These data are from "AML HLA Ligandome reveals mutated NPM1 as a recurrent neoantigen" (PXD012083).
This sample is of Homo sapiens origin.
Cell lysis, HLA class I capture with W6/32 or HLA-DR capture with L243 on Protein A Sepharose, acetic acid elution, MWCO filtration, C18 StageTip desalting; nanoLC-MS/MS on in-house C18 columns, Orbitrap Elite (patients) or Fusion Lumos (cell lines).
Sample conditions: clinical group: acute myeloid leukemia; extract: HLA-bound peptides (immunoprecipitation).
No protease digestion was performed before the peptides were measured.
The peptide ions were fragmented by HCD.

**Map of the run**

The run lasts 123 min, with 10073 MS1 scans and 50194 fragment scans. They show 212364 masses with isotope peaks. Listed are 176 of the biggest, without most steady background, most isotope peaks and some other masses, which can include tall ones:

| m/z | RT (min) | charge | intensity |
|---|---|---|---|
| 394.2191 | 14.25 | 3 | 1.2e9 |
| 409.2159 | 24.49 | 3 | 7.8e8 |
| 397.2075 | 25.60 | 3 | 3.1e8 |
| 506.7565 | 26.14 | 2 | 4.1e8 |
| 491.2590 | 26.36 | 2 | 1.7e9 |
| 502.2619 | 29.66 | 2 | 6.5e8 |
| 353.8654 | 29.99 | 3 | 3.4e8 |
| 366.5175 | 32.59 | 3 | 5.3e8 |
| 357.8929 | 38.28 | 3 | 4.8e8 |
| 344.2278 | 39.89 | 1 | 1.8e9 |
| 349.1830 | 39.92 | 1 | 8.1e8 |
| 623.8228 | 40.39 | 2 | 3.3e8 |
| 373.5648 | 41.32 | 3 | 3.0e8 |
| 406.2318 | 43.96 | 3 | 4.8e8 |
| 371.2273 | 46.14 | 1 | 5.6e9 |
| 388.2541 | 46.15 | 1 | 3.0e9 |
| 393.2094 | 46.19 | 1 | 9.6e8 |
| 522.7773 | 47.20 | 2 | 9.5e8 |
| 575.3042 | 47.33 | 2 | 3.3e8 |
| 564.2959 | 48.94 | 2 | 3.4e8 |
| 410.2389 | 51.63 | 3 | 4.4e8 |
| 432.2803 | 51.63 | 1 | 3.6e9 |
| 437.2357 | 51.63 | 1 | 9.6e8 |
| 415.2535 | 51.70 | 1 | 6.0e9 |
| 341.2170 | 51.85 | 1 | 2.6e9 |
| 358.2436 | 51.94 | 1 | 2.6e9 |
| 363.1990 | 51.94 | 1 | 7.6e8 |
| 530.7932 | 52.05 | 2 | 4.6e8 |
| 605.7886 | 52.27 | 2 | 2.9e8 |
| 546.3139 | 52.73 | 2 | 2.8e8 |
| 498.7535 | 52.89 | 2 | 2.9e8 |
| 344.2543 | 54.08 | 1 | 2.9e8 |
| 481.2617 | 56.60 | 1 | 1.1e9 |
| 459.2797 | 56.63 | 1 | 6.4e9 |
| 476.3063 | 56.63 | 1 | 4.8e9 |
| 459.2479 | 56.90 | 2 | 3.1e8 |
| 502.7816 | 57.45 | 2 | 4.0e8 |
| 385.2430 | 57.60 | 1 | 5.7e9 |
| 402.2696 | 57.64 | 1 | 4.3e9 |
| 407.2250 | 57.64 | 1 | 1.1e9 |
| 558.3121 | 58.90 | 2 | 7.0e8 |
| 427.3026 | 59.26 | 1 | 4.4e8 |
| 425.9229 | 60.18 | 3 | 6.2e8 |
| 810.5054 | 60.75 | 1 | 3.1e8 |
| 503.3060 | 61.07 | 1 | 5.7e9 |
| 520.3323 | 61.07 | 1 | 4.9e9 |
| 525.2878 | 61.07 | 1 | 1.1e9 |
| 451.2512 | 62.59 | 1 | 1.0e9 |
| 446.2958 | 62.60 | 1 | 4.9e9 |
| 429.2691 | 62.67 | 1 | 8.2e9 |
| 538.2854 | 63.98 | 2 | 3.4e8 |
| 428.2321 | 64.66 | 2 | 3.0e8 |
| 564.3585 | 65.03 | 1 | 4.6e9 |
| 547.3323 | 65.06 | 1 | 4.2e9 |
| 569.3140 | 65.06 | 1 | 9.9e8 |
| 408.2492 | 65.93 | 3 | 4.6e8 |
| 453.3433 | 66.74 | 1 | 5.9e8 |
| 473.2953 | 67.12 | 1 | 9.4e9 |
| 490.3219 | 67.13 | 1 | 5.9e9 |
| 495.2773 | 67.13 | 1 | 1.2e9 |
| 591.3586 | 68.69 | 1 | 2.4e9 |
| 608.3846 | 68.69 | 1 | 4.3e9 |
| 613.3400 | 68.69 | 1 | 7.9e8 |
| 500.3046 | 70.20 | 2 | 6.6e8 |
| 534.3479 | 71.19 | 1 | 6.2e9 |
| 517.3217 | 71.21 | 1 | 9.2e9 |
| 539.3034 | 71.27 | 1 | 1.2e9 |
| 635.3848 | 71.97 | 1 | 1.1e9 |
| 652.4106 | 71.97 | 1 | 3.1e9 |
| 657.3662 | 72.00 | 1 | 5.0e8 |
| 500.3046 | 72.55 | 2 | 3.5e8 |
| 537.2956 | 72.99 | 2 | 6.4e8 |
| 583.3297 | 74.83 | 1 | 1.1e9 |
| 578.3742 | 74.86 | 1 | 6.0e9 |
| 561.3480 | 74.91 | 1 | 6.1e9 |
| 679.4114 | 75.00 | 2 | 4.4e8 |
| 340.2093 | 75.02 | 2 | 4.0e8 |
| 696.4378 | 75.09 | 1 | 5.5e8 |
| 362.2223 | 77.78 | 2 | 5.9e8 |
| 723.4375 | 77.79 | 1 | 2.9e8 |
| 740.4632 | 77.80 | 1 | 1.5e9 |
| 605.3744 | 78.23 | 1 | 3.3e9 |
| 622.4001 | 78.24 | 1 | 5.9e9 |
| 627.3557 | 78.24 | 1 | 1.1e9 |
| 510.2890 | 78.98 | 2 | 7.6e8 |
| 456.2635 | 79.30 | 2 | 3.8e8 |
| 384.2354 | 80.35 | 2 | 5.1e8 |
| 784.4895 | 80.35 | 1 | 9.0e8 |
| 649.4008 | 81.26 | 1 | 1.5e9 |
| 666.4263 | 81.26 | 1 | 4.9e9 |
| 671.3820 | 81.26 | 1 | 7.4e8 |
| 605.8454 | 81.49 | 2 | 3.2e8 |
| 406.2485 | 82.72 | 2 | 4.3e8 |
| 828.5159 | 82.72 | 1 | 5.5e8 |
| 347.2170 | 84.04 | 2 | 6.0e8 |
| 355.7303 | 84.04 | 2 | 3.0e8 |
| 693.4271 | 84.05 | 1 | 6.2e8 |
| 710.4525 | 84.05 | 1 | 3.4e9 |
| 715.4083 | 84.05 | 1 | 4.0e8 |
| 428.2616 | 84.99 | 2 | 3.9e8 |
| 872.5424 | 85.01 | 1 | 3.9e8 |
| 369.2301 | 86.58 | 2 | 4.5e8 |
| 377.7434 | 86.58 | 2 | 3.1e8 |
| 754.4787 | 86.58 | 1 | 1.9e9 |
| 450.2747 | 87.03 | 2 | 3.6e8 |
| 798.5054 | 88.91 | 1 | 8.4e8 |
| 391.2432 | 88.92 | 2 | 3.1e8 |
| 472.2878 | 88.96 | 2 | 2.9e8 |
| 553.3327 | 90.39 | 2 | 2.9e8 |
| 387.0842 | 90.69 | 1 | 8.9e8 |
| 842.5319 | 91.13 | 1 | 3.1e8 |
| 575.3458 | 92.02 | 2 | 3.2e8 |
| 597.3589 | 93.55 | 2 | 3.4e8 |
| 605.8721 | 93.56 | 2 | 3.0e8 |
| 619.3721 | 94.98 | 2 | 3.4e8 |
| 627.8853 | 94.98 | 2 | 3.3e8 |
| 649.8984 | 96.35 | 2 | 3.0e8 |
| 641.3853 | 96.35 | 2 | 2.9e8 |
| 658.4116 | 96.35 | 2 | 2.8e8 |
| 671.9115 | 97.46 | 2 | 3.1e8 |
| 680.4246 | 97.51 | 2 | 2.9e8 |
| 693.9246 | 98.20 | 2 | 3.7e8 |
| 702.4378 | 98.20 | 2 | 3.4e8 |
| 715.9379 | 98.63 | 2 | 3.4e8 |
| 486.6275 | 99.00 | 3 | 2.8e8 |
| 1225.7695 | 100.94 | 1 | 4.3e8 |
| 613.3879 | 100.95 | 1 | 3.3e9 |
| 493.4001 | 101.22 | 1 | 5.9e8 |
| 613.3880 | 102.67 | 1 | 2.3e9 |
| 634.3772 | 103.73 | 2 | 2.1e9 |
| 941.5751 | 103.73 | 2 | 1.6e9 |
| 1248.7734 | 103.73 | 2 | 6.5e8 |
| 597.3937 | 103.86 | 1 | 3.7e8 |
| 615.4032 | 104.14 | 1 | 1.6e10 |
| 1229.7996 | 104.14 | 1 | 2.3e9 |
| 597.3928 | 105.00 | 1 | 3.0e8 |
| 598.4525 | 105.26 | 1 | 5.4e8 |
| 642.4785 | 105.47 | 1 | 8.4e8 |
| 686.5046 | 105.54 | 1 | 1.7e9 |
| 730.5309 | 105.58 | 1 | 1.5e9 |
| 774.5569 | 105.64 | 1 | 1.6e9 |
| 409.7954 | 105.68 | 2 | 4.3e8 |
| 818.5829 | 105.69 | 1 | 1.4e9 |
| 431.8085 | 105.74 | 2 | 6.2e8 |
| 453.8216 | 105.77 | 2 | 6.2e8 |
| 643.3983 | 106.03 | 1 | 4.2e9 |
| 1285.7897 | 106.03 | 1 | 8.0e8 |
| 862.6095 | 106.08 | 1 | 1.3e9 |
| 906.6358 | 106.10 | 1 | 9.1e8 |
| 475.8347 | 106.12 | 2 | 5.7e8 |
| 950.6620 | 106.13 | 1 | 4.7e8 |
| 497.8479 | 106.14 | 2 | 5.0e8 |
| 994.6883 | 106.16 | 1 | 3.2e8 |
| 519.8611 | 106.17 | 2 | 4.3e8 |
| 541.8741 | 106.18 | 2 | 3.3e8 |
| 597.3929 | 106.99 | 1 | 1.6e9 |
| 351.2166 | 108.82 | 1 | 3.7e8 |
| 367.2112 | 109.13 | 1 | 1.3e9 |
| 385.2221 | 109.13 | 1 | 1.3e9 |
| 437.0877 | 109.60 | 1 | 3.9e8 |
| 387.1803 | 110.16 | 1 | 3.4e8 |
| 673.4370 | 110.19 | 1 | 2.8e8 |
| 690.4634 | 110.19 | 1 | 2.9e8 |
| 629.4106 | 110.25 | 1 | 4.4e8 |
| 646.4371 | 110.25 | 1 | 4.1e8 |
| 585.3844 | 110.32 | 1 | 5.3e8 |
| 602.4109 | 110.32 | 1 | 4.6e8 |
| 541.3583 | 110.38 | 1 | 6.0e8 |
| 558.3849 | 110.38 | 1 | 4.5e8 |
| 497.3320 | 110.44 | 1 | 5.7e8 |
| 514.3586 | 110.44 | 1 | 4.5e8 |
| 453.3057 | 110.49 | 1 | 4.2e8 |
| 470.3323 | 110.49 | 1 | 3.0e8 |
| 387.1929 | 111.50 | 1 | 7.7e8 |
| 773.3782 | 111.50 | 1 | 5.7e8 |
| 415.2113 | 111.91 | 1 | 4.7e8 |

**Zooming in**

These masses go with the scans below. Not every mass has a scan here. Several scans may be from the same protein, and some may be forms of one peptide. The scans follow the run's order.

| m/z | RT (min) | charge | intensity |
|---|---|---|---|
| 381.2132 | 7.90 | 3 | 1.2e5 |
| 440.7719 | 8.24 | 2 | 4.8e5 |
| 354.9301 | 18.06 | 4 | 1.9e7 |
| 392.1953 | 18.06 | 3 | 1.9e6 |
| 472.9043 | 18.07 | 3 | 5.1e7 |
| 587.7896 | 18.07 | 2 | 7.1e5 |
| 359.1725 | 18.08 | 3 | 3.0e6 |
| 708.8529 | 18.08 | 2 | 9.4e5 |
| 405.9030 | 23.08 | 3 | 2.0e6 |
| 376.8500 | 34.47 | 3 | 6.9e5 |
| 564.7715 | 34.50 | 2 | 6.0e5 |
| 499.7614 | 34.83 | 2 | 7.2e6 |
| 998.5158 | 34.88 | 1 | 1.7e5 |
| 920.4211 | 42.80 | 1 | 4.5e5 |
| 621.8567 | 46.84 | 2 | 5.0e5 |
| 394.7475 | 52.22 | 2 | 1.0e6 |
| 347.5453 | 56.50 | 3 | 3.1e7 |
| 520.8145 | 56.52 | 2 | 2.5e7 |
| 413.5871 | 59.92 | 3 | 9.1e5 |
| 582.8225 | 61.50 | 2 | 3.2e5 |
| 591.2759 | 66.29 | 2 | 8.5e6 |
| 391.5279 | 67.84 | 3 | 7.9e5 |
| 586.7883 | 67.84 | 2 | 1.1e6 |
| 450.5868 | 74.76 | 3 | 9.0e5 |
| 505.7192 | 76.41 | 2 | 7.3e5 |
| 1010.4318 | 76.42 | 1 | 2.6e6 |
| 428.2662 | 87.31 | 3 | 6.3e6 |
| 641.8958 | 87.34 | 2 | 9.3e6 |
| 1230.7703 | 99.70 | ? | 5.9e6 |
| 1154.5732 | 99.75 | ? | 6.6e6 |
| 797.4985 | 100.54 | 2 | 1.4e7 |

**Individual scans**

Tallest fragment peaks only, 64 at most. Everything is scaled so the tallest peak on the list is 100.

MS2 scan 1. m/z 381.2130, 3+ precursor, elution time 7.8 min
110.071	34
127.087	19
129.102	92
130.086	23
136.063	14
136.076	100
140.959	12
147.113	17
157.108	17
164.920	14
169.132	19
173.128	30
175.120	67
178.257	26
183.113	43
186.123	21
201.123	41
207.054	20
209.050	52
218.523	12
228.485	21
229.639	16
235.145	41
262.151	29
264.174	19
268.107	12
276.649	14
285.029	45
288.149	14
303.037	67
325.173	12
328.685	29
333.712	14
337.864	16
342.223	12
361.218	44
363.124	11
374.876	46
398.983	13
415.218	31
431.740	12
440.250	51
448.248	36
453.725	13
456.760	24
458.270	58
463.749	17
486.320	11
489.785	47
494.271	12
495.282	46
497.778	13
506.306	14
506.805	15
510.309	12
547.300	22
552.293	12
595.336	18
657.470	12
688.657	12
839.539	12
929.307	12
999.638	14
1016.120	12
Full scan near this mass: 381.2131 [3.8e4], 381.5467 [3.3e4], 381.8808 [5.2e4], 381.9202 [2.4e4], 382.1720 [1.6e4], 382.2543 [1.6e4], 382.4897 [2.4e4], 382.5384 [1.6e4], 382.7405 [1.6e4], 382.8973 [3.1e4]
Shortlist: {"YVQRHPVSR": "99%"}
From: DNA replication licensing factor MCM2 (MCM2, P49736)
Fragment assignments: 110.071 = imm. H | 136.076 = imm. Y | 157.108 = y1-H2O | 175.120 = y1 | 229.639 = y4 2+ | 235.145 = a2 | 262.151 = y2 | 361.218 = y3 | 431.740 = b7-H2O 2+ | 440.250 = y7 2+ | 458.270 = y4 | 489.785 = y8 2+ | 547.300 = b4 | 595.336 = y5

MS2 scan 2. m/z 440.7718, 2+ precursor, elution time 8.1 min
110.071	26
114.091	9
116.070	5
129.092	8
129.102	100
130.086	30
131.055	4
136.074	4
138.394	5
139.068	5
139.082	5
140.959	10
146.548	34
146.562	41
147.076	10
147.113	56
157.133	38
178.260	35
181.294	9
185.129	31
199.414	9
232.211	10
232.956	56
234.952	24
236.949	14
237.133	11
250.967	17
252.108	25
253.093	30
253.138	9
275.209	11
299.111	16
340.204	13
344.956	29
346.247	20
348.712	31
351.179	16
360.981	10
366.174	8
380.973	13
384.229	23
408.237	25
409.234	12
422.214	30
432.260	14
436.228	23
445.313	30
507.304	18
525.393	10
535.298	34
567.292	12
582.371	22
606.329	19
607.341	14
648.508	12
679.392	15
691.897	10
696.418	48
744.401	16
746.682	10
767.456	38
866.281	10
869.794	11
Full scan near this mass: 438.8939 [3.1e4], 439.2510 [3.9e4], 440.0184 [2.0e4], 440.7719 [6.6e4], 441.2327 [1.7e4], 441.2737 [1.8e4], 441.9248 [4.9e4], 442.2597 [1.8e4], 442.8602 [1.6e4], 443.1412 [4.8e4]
Shortlist: {"LANHVAKK": "99%"}
From: DNA replication licensing factor MCM2 (MCM2, P49736)
Fragment assignments: 110.071 = imm. H | 129.102 = y1-H2O | 130.086 = y1-NH3 | 147.113 = y1 | 157.133 = a2 | 185.129 = b2 | 237.133 = int. HV | 252.108 = int. NH | 275.209 = y2 | 340.204 = y6-NH3 2+ | 346.247 = y3 | 348.712 = y6 2+ | 351.179 = int. NHV | 384.229 = y7 2+ | 408.237 = a4 | 422.214 = int. ANHV | 432.260 = p-NH3 2+ | 436.228 = b4 | 445.313 = y4 | 507.304 = a5 | 535.298 = b5 | 582.371 = y5 | 606.329 = b6 | 679.392 = y6-NH3 | 696.418 = y6 | 767.456 = y7

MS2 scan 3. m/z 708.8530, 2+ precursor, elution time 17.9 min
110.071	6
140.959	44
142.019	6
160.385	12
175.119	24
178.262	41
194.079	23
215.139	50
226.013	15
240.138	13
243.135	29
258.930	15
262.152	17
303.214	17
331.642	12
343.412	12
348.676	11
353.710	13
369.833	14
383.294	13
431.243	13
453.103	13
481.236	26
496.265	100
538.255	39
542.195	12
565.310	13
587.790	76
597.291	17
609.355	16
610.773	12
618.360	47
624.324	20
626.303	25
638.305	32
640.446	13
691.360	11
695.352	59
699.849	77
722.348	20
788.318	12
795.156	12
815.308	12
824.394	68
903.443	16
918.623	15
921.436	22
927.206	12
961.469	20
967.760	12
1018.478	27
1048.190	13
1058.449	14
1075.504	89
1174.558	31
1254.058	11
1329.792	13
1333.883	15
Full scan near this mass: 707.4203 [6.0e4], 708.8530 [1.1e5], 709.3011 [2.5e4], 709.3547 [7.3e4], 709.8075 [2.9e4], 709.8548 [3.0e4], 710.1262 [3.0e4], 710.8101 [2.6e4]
Shortlist: {"EIVGGHEAQPHSR": "99%"}
From: Myeloblastin (PRTN3, P24158)
Fragment assignments: 110.071 = imm. H | 175.119 = y1 | 215.139 = a2 | 243.135 = b2 | 262.152 = y2 | 481.236 = y8 2+ | 496.265 = y4 | 538.255 = y10 2+ | 587.790 = y11 2+ | 624.324 = y5 | 695.352 = y6 | 699.849 = p-H2O 2+ | 722.348 = b7 | 824.394 = y7 | 903.443 = b9-H2O | 921.436 = b9 | 961.469 = y8 | 1018.478 = b10 | 1075.504 = y10 | 1174.558 = y11

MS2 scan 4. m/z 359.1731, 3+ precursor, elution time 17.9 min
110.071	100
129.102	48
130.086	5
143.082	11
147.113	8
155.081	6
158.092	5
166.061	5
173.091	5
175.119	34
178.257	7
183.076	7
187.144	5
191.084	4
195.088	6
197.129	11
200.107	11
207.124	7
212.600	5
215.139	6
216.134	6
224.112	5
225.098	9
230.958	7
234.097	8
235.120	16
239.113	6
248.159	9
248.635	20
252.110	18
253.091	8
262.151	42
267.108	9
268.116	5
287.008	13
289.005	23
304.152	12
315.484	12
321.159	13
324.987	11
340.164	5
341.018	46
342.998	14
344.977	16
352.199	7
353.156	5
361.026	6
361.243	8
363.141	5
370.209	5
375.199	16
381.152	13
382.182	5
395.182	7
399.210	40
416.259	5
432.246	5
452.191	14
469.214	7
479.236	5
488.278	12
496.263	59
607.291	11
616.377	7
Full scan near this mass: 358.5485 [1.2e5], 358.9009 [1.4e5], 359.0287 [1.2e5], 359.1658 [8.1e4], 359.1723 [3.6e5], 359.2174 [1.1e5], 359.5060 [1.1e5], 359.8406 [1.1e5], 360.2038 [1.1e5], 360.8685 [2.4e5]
Compared with scan 3, this peptide measures about 341.19 Da lighter. Recurring here: scan 3's y1, y2 and y4. Shifted by that mass: that scan's b7 to 381.152 (b4 here).
Shortlist: {"GGHEAQPHSR": "99%"}
From: Myeloblastin (PRTN3, P24158)
Fragment assignments: 110.071 = imm. H | 158.092 = y1-NH3 | 175.119 = y1 | 195.088 = int. GH | 200.107 = y3 2+ | 207.124 = int. PH-CO | 224.112 = a3 | 225.098 = int. HS | 234.097 = b3-H2O | 235.120 = int. PH | 239.113 = int. HE-CO | 248.635 = y4 2+ | 252.110 = b3 | 262.151 = y2 | 267.108 = int. HE | 304.152 = y5-NH3 2+ | 321.159 = y8 3+ | 340.164 = y9 3+ | 353.156 = a4 | 363.141 = b4-H2O | 381.152 = b4 | 382.182 = y3-NH3 | 399.210 = y3 | 452.191 = b5 | 479.236 = y4-NH3 | 496.263 = y4 | 607.291 = y5-NH3

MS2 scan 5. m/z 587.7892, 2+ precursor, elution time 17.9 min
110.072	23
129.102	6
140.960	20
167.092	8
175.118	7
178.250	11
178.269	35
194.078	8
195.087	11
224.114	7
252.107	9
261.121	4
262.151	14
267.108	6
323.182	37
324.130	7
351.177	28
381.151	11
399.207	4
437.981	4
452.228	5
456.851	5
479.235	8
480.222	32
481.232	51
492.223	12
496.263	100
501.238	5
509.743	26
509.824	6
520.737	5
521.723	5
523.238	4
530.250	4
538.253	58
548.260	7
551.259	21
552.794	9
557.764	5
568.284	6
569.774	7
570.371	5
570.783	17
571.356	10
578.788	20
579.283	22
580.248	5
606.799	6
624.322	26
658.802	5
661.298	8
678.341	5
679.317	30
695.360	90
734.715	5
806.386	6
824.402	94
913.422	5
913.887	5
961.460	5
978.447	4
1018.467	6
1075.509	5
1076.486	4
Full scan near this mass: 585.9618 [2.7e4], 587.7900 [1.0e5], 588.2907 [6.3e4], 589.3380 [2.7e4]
Relative to scan 4, this peptide measures about 99.07 Da heavier. Recurring here: that scan's y1, y2, y3 and y4. Moved by the same mass: scan 4's b3 to 351.177 (b4 here), b4 to 480.222 (b5 here), b5 to 551.259 (b6 here).
Shortlist: {"VGGHEAQPHSR": "99%"}
From: Myeloblastin (PRTN3, P24158)
Fragment assignments: 110.072 = imm. H | 129.102 = a2 | 167.092 = int. GH-CO | 175.118 = y1 | 195.087 = int. GH | 252.107 = int. GGH | 262.151 = y2 | 267.108 = int. HE | 323.182 = a4 | 324.130 = int. GHE | 351.177 = b4 | 381.151 = int. GGHE | 399.207 = y3 | 452.228 = a5 | 479.235 = y4-NH3 | 480.222 = b5 | 481.232 = y8 2+ | 492.223 = b10-NH3 2+ | 496.263 = y4 | 501.238 = y9-NH3 2+ | 509.743 = y9 2+ | 538.253 = y10 2+ | 551.259 = b6 | 578.788 = p-H2O 2+ | 579.283 = p-NH3 2+ | 624.322 = y5 | 661.298 = b7-H2O | 678.341 = y6-NH3 | 679.317 = b7 | 695.360 = y6 | 806.386 = y7-H2O | 824.402 = y7 | 913.422 = b9 | 961.460 = y8 | 1018.467 = y9 | 1075.509 = y10

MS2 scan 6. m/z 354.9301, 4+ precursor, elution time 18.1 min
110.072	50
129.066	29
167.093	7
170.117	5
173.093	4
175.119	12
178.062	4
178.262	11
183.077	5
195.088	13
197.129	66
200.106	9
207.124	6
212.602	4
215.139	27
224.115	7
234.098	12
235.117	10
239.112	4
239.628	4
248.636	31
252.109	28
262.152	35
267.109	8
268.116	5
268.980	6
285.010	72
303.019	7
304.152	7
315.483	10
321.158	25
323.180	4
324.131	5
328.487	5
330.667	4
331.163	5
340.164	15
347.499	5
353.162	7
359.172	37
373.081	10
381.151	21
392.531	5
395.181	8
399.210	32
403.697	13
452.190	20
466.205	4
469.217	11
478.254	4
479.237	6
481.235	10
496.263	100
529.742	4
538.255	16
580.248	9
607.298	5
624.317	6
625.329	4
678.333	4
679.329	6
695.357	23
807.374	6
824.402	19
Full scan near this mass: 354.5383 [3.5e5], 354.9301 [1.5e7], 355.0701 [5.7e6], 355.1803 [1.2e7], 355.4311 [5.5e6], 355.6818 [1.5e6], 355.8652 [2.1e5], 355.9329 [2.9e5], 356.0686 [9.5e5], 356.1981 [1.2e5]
The same neutral mass as scan 3, in a different charge state and at about the same time. Recurring here: scan 3's y1, y2, y4, y5, y6, y7, y8 2+ and y10 2+.
Shortlist: {"EIVGGHEAQPHSR": "99%"}
From: Myeloblastin (PRTN3, P24158)
Fragment assignments: 110.072 = imm. H | 167.093 = int. GH-CO | 175.119 = y1 | 195.088 = int. GH | 200.106 = y3 2+ | 207.124 = int. PH-CO | 215.139 = a2 | 235.117 = int. PH | 239.112 = int. HE-CO | 239.628 = y4-H2O 2+ | 248.636 = y4 2+ | 252.109 = int. GGH | 262.152 = y2 | 267.109 = int. HE | 304.152 = y5-NH3 2+ | 321.158 = y8 3+ | 324.131 = int. GHE | 340.164 = y9 3+ | 359.172 = y10 3+ | 381.151 = int. GGHE | 399.210 = y3 | 403.697 = y7-H2O 2+ | 466.205 = int. HEAQ | 478.254 = y4-H2O | 479.237 = y4-NH3 | 481.235 = y8 2+ | 496.263 = y4 | 529.742 = y10-NH3 2+ | 538.255 = y10 2+ | 607.298 = y5-NH3 | 624.317 = y5 | 678.333 = y6-NH3 | 695.357 = y6 | 807.374 = y7-NH3 | 824.402 = y7

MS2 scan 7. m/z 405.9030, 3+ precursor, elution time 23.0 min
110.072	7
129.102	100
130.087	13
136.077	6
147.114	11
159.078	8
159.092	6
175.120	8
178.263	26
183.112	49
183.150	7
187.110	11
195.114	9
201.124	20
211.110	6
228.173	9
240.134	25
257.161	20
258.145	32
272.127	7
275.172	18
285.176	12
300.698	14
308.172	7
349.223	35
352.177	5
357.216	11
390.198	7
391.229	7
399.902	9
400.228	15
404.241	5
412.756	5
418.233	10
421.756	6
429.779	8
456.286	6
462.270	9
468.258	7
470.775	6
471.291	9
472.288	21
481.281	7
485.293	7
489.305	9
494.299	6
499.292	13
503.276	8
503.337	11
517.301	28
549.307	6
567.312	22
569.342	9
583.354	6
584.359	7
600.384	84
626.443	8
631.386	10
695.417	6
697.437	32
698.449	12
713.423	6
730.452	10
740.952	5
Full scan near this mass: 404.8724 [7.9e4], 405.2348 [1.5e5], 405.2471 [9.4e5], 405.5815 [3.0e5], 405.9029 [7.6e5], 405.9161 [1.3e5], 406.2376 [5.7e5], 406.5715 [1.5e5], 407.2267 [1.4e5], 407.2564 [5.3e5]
Shortlist: {"EVEKVKLDQK": "99%"}
From: Nuclear pore glycoprotein p62 (NUP62, P37198)
Fragment assignments: 129.102 = y1-H2O | 130.087 = y1-NH3 | 147.114 = y1 | 201.124 = a2 | 211.110 = b2-H2O | 257.161 = y2-H2O | 258.145 = y2-NH3 | 275.172 = y2 | 357.216 = b6 2+ | 390.198 = y3 | 399.902 = p-H2O 3+ | 400.228 = p-NH3 3+ | 429.779 = y7 2+ | 456.286 = int. VEKV | 462.270 = b8-H2O 2+ | 485.293 = y8-H2O 2+ | 494.299 = y8 2+ | 503.276 = y4 | 567.312 = b5-H2O | 631.386 = y5 | 695.417 = b6-H2O | 713.423 = b6 | 730.452 = y6

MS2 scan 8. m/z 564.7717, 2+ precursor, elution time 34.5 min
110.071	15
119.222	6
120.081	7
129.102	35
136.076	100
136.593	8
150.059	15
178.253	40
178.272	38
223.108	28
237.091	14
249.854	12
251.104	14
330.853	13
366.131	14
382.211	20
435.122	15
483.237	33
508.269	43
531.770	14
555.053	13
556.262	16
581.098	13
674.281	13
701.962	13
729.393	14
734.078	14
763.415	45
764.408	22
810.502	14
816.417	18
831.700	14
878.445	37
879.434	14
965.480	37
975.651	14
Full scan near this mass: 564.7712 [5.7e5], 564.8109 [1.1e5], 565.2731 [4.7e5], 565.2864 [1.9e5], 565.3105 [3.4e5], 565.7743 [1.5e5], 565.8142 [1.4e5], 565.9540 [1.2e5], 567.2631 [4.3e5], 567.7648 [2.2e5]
Shortlist: {"YSDLRKESM": "99%"}
From: DNA replication licensing factor MCM2 (MCM2, P49736)
Fragment assignments: 136.076 = imm. Y | 150.059 = y1 | 223.108 = a2 | 237.091 = y2 | 251.104 = b2 | 366.131 = b3 | 382.211 = b6 2+ | 556.262 = p-NH3 2+ | 763.415 = b6 | 878.445 = y7 | 965.480 = y8

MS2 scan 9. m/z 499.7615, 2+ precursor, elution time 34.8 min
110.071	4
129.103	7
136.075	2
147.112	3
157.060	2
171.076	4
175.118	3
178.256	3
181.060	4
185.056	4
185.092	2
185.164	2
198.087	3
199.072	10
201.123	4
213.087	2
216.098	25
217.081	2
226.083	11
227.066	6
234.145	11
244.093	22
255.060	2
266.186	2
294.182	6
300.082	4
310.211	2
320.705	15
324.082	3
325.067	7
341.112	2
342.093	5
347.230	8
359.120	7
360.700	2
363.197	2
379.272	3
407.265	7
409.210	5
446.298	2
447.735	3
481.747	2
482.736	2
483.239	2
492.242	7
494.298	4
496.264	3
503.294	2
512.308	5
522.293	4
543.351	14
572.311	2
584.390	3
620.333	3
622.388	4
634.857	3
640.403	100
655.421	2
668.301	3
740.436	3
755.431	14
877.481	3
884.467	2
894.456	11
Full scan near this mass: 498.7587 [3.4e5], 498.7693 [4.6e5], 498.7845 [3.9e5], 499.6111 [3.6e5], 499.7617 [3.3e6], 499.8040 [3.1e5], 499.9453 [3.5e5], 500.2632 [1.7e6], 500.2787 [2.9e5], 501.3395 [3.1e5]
Shortlist: {"NEDPPVISK": "99%"}
From: Centrosome-associated protein 350 (CEP350, Q5VT06)
Fragment assignments: 129.103 = y1-H2O | 147.112 = y1 | 185.092 = int. DP-CO | 201.123 = int. IS | 213.087 = int. DP | 216.098 = a2 | 226.083 = b2-H2O | 227.066 = b2-NH3 | 234.145 = y2 | 244.093 = b2 | 294.182 = int. PPV | 310.211 = int. PVI | 320.705 = y6 2+ | 341.112 = b3-H2O | 342.093 = b3-NH3 | 347.230 = y3 | 359.120 = b3 | 407.265 = int. PPVI | 409.210 = int. DPPV | 446.298 = y4 | 494.298 = int. PPVIS | 543.351 = y5 | 622.388 = y6-H2O | 640.403 = y6 | 755.431 = y7 | 884.467 = y8

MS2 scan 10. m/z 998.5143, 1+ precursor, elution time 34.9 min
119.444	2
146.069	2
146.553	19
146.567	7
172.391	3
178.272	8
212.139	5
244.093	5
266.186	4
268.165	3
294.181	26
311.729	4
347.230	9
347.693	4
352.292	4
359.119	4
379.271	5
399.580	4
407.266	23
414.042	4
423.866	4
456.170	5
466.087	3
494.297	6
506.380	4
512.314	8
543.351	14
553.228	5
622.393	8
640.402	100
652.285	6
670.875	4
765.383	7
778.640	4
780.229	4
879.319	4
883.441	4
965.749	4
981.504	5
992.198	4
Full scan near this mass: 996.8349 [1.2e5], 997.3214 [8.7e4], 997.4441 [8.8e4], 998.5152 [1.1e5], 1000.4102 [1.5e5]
The same neutral mass as scan 9, in a different charge state and at about the same time. Recurring here: that scan's b2, b3, y3, y5 and y6.
Shortlist: {"NEDPPVISK": "99%"}
From: Centrosome-associated protein 350 (CEP350, Q5VT06)
Fragment assignments: 244.093 = b2 | 294.181 = int. PPV | 347.230 = y3 | 359.119 = b3 | 407.266 = int. PPVI | 456.170 = b4 | 494.297 = int. PPVIS | 543.351 = y5 | 553.228 = b5 | 622.393 = y6-H2O | 640.402 = y6 | 652.285 = b6 | 765.383 = b7 | 981.504 = p-NH3

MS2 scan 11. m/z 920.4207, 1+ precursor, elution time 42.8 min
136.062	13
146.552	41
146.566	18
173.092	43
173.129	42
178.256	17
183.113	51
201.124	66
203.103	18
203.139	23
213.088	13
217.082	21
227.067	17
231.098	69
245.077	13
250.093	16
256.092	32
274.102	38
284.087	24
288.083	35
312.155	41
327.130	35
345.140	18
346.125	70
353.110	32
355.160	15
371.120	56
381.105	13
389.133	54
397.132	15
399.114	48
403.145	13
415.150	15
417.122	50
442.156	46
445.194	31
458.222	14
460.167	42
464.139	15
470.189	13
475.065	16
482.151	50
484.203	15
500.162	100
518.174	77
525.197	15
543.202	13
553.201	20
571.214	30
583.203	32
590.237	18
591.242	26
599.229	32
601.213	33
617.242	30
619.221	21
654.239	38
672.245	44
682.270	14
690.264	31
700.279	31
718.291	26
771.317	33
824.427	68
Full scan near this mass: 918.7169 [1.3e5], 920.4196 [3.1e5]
Shortlist: {"VTEDGDTAL": "98%"}
From: NF-kappa-B inhibitor beta (NFKBIB, Q15653)
Fragment assignments: 173.129 = a2 | 201.124 = b2 | 203.139 = y2 | 445.194 = b4 | 458.222 = y5-H2O | 484.203 = b5-H2O | 599.229 = b6-H2O | 617.242 = b6 | 700.279 = b7-H2O | 718.291 = b7 | 771.317 = b8-H2O

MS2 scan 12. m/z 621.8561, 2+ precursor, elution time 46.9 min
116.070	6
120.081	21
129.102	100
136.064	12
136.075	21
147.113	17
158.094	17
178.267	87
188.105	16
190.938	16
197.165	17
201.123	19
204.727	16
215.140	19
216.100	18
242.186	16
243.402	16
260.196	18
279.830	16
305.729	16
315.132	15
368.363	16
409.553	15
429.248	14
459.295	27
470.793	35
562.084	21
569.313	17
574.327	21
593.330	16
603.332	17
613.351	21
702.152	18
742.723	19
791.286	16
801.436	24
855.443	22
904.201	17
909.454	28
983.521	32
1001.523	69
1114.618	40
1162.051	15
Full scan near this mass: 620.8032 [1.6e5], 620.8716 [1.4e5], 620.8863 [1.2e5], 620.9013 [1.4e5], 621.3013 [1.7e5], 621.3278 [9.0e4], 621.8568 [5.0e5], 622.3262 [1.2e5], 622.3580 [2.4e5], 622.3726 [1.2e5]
Shortlist: {"KLAENIDAQLK": "99%"}
From: Nuclear pore glycoprotein p62 (NUP62, P37198)
Fragment assignments: 129.102 = y1-H2O | 147.113 = y1 | 242.186 = b2 | 260.196 = y2 | 315.132 = int. AEN | 459.295 = y4 | 574.327 = y5 | 613.351 = p-NH3 2+ | 801.436 = y7 | 855.443 = b8 | 983.521 = b9 | 1001.523 = y9 | 1114.618 = y10

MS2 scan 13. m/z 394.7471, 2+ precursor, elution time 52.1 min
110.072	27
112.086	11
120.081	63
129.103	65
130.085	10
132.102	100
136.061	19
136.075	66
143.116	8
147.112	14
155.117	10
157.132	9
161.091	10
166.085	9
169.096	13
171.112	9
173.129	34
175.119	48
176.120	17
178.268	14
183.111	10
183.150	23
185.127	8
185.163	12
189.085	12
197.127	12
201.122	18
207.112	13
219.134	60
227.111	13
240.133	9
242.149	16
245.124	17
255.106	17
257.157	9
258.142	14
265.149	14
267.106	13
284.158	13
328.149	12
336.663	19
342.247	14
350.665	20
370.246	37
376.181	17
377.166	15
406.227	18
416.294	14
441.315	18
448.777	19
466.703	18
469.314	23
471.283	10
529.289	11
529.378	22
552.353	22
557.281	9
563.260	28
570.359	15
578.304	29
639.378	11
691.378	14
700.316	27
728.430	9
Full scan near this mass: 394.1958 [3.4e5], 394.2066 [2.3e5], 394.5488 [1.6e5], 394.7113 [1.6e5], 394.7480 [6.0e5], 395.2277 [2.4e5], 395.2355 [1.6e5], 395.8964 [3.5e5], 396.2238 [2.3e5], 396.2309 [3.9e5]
Shortlist: {"KAGIVTSL": "95%"}
From: DNA replication licensing factor MCM2 (MCM2, P49736)
Fragment assignments: 132.102 = y1 | 183.111 = b2-NH3 | 201.122 = y2-H2O | 219.134 = y2 | 240.133 = b3-NH3 | 242.149 = int. AGI | 370.246 = b4 | 469.314 = b5 | 552.353 = b6-H2O | 570.359 = b6 | 639.378 = b7-H2O

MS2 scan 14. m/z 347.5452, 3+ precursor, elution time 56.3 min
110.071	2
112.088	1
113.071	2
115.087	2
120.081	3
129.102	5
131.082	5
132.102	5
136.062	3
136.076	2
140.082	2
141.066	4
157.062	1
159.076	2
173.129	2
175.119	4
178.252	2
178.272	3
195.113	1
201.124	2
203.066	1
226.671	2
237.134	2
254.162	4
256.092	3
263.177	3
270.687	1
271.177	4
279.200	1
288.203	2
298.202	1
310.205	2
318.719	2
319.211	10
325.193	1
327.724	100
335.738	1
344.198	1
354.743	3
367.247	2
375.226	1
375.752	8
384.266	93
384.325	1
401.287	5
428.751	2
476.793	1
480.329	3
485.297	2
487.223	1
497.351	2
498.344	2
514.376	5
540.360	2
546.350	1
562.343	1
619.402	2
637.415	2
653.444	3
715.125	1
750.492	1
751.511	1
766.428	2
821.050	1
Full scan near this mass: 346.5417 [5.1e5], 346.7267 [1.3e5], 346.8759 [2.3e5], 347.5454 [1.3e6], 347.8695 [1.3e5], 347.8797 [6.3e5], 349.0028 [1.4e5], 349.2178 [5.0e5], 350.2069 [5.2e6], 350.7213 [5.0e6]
Shortlist: {"ASDPRIIRL": "99%"}
From: Transcription initiation factor TFIID subunit 10 (TAF10, Q12962)
Fragment assignments: 112.088 = imm. R-NH3 | 131.082 = a2 | 132.102 = y1 | 141.066 = b2-H2O | 159.076 = b2 | 203.066 = int. SD | 254.162 = int. PR | 256.092 = b3-H2O | 271.177 = y2-NH3 | 288.203 = y2 | 335.738 = y5 2+ | 367.247 = int. PRI | 375.752 = y6-NH3 2+ | 384.266 = y6 2+ | 401.287 = y3 | 480.329 = int. PRII | 485.297 = y8 2+ | 497.351 = y4-NH3 | 514.376 = y4 | 653.444 = y5-NH3 | 750.492 = y6-NH3

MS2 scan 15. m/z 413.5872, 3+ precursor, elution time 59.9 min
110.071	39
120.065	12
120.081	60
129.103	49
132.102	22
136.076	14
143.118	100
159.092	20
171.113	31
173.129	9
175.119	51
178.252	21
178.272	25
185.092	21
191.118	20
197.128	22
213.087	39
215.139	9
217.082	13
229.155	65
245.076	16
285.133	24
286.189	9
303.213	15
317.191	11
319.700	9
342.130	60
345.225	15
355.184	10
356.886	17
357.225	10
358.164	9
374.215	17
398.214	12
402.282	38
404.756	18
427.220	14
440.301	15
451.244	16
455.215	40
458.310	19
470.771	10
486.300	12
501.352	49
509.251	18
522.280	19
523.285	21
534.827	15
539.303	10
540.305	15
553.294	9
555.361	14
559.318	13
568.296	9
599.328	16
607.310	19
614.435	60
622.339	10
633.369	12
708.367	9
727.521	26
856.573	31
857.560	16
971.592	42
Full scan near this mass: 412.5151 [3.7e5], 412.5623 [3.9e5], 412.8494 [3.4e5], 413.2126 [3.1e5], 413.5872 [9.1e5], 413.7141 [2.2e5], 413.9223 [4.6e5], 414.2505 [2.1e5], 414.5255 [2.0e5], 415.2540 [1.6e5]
Shortlist: {"AVPDEILVVKR": "99%"}
From: Acetyl-coenzyme A synthetase 2-like, mitochondrial (ACSS1, Q9NUB1)
Fragment assignments: 143.118 = a2 | 171.113 = b2 | 175.119 = y1 | 286.189 = y2-NH3 | 303.213 = y2 | 342.130 = int. PDE | 356.886 = y9 3+ | 358.164 = int. DEI | 402.282 = y3 | 455.215 = int. PDEI | 486.300 = y8 2+ | 501.352 = y4 | 534.827 = y9 2+ | 568.296 = int. PDEIL | 607.310 = b6-H2O | 614.435 = y5 | 727.521 = y6 | 856.573 = y7 | 971.592 = y8

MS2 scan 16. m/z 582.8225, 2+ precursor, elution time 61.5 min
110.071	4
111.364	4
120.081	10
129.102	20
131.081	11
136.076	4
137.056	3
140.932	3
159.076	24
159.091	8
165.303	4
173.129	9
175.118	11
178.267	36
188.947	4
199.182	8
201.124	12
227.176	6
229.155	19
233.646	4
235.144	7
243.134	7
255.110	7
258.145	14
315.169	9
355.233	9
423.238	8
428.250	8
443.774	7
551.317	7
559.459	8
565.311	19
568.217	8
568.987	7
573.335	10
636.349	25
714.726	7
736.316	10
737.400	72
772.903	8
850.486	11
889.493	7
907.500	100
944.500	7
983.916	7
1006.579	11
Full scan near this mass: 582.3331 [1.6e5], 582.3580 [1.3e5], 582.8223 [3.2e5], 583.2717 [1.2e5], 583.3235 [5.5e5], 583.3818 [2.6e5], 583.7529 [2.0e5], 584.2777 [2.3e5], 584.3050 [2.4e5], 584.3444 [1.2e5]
Shortlist: {"SAVGLTAYVQR": "99%"}
From: DNA replication licensing factor MCM2 (MCM2, P49736)
Fragment assignments: 131.081 = a2 | 136.076 = imm. Y | 159.076 = b2 | 175.118 = y1 | 258.145 = b3 | 315.169 = b4 | 428.250 = b5 | 565.311 = y4 | 636.349 = y5 | 737.400 = y6 | 850.486 = y7 | 889.493 = y8-H2O | 907.500 = y8 | 1006.579 = y9

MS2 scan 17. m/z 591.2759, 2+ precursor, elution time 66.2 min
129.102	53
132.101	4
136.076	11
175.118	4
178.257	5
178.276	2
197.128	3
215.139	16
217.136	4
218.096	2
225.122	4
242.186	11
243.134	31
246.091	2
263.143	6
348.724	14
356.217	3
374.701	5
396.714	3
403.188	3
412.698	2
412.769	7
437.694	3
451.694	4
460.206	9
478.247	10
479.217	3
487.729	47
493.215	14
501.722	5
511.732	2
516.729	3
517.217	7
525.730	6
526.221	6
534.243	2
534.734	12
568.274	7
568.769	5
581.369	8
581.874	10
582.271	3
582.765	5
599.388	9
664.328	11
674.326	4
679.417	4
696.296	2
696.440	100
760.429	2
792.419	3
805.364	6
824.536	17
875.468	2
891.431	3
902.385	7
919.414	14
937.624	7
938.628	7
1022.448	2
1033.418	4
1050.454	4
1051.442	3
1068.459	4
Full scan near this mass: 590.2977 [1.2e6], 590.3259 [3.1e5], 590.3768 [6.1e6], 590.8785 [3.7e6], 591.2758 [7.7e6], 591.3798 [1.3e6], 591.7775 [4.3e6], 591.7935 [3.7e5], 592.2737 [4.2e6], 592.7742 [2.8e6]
Shortlist: {"(pyro)-QDYKRMNML": "99%"}
From: RecQ-like DNA helicase BLM (BLM, P54132)
Fragment assignments: 132.101 = y1 | 136.076 = imm. Y | 263.143 = y2 | 396.714 = y6 2+ | 403.188 = b6 2+ | 451.694 = b7-NH3 2+ | 460.206 = b7 2+ | 478.247 = y7 2+ | 516.729 = b8-H2O 2+ | 517.217 = b8-NH3 2+ | 525.730 = b8 2+ | 582.271 = p-H2O 2+ | 582.765 = p-NH3 2+ | 664.328 = y5 | 674.326 = b5 | 792.419 = y6 | 805.364 = b6 | 902.385 = b7-NH3 | 919.414 = b7 | 1033.418 = b8-NH3 | 1050.454 = b8

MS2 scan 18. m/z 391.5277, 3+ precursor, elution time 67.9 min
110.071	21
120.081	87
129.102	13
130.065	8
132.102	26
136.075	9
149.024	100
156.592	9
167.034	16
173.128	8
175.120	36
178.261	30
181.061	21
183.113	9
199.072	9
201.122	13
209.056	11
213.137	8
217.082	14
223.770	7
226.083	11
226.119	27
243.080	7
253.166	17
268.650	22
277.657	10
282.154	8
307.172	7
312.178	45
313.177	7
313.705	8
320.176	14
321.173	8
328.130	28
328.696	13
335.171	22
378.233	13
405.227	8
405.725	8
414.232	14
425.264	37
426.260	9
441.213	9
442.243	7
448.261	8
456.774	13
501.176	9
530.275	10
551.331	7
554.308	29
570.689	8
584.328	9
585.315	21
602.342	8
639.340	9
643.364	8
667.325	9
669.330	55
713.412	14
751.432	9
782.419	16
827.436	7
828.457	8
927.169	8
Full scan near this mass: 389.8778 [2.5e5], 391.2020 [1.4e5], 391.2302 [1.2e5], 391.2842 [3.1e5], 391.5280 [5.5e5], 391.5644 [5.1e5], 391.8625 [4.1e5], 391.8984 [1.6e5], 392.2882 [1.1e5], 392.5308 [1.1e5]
Shortlist: {"ENFLDEIHR": "99%"}
From: Integrator complex subunit 6 (INTS6, Q9UL03)
Fragment assignments: 110.071 = imm. H | 120.081 = imm. F | 156.592 = y2 2+ | 175.120 = y1 | 213.137 = y3 2+ | 226.083 = b2-H2O | 268.650 = y4-H2O 2+ | 277.657 = y4 2+ | 312.178 = y2 | 335.171 = y5 2+ | 425.264 = y3 | 554.308 = y4 | 669.330 = y5 | 782.419 = y6

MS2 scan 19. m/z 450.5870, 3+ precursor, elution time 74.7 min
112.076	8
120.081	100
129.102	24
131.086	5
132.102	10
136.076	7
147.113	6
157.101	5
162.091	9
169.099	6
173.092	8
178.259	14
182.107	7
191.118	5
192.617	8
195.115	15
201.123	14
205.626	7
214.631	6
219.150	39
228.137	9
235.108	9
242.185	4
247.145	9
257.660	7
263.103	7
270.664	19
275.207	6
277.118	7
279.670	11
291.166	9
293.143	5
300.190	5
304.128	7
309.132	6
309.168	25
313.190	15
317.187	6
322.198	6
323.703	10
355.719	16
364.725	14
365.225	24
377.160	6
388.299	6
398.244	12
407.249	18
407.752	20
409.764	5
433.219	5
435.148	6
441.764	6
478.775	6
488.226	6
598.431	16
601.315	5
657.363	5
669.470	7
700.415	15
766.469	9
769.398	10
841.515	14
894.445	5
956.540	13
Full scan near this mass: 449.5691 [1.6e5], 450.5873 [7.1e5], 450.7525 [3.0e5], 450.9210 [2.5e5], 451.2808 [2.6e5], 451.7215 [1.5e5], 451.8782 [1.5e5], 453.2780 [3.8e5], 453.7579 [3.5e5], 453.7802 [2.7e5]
Shortlist: {"FVFDGDAPLLKK": "99%"}
From: DNA excision repair protein ERCC-5 (ERCC5, P28715)
Fragment assignments: 120.081 = imm. F | 129.102 = y1-H2O | 147.113 = y1 | 219.150 = a2 | 247.145 = b2 | 275.207 = y2 | 435.148 = int. FDGD | 478.775 = y9 2+ | 598.431 = y5 | 669.470 = y6 | 841.515 = y8 | 956.540 = y9

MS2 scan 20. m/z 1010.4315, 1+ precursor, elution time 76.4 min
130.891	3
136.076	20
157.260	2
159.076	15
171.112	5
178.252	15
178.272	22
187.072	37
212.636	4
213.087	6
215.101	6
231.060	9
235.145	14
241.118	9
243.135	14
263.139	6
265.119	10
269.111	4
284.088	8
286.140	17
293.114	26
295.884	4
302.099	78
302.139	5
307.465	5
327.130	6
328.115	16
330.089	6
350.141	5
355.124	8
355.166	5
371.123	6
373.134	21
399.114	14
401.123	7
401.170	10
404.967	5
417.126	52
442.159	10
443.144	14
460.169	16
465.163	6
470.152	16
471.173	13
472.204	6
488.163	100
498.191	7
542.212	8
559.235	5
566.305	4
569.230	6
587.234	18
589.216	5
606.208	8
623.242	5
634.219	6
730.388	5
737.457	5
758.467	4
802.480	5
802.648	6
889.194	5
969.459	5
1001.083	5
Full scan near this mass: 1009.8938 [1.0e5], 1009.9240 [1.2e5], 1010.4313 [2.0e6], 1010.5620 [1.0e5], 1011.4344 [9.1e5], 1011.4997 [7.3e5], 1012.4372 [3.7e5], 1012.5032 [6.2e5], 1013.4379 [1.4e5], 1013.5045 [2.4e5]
Shortlist: {"DADDAVYEL": "98%"}
From: Serine/arginine-rich splicing factor 6 (SRSF6, Q13247) (or a close relative)
Fragment assignments: 136.076 = imm. Y | 159.076 = a2 | 171.112 = int. AV | 187.072 = b2 | 231.060 = int. DD | 235.145 = int. VY-CO | 243.135 = y2-H2O | 263.139 = int. VY | 265.119 = int. YE-CO | 286.140 = int. DAV | 293.114 = int. YE | 302.099 = b3 | 373.134 = int. ADDA | 399.114 = b4-H2O | 401.170 = int. DDAV | 417.126 = b4 | 460.169 = a5 | 470.152 = b5-H2O | 488.163 = b5 | 559.235 = a6 | 587.234 = b6

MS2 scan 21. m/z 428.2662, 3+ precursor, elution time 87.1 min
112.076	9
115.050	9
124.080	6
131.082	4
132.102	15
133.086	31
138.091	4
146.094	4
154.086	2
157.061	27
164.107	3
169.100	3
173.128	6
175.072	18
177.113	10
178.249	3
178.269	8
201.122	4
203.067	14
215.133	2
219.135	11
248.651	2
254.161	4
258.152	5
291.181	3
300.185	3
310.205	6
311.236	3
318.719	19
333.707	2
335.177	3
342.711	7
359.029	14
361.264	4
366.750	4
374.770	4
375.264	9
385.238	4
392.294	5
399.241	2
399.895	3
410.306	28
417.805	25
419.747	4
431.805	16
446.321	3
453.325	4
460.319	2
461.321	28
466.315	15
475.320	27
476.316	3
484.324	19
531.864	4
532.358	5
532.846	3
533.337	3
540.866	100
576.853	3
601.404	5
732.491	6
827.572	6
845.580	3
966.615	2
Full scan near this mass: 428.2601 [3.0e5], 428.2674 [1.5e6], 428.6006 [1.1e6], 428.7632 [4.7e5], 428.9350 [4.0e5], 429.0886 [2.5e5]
Shortlist: {"SDPRIIRLISL": "99%"}
From: Transcription initiation factor TFIID subunit 10 (TAF10, Q12962)
Fragment assignments: 132.102 = y1 | 175.072 = a2 | 201.122 = y2-H2O | 203.067 = b2 | 219.135 = y2 | 419.747 = b7 2+ | 531.864 = y9-H2O 2+ | 532.358 = y9-NH3 2+ | 540.866 = y9 2+ | 601.404 = y5 | 827.572 = y7

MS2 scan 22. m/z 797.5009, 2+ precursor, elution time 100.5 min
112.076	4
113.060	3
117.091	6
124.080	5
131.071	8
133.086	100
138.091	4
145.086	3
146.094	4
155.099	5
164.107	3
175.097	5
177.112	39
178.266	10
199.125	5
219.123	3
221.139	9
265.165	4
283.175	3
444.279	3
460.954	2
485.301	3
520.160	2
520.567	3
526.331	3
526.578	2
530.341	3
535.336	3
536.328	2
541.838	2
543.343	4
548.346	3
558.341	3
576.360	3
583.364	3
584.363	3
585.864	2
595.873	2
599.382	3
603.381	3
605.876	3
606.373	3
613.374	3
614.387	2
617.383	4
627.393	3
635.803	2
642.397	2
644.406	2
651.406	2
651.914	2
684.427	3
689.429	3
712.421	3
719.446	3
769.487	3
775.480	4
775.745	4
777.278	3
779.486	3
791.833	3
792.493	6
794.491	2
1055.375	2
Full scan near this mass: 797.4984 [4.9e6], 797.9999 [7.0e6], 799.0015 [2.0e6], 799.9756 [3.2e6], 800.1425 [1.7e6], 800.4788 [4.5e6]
Shortlist: no reliable match

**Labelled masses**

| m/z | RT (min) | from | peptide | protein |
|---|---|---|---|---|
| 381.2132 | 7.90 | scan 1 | YVQRHPVSR | MCM2 |
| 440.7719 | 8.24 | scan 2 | LANHVAKK | MCM2 |
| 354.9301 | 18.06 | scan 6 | EIVGGHEAQPHSR | PRTN3 |
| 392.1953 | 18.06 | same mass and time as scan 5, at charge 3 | VGGHEAQPHSR | PRTN3 |
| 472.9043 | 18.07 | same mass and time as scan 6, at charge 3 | EIVGGHEAQPHSR | PRTN3 |
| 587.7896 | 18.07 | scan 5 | VGGHEAQPHSR | PRTN3 |
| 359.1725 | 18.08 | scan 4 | GGHEAQPHSR | PRTN3 |
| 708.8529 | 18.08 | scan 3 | EIVGGHEAQPHSR | PRTN3 |
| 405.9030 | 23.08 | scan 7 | EVEKVKLDQK | NUP62 |
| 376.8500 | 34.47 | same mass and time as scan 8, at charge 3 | YSDLRKESM | MCM2 |
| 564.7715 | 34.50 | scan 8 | YSDLRKESM | MCM2 |
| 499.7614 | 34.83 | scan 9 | NEDPPVISK | CEP350 |
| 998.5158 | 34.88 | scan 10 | NEDPPVISK | CEP350 |
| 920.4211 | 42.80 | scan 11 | VTEDGDTAL | NFKBIB |
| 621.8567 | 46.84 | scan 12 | KLAENIDAQLK | NUP62 |
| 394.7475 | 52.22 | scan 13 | KAGIVTSL | MCM2 |
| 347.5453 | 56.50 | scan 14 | ASDPRIIRL | TAF10 |
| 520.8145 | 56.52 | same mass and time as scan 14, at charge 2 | ASDPRIIRL | TAF10 |
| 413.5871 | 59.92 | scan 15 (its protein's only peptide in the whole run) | AVPDEILVVKR | ACSS1 (rests on one peptide) |
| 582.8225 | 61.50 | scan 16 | SAVGLTAYVQR | MCM2 |
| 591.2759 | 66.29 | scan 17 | (pyro)-QDYKRMNML | BLM |
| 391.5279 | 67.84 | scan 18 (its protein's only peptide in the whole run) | ENFLDEIHR | INTS6 (rests on one peptide) |
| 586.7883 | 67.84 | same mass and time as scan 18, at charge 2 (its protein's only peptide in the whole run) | ENFLDEIHR | INTS6 (rests on one peptide) |
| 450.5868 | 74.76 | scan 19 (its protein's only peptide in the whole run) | FVFDGDAPLLKK | ERCC5 (rests on one peptide) |
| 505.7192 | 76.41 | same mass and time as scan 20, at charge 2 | DADDAVYEL | SRSF6 (or a close relative) |
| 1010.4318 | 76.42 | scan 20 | DADDAVYEL | SRSF6 (or a close relative) |
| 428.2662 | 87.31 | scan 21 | SDPRIIRLISL | TAF10 |
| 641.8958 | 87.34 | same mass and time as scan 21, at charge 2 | SDPRIIRLISL | TAF10 |
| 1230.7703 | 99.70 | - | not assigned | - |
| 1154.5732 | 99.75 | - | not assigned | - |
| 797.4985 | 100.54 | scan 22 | not assigned | - |

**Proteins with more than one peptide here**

- Scans 1, 2, 8, 13 and 16: 5 peptides of DNA replication licensing factor MCM2 (MCM2, P49736). These scans cover residues 440-447, 552-567, 613-620 and 747-755 of its 904 residues.
- Scans 3, 4, 5 and 6: 3 peptides of Myeloblastin (PRTN3, P24158). These scans cover residues 27-39 of its 256 residues.
- Scans 7 and 12: 2 peptides of Nuclear pore glycoprotein p62 (NUP62, P37198). These scans cover residues 378-387 and 435-445 of its 522 residues.
- Scans 14 and 21: 2 peptides of Transcription initiation factor TFIID subunit 10 (TAF10, Q12962). These scans cover residues 146-157 of its 218 residues.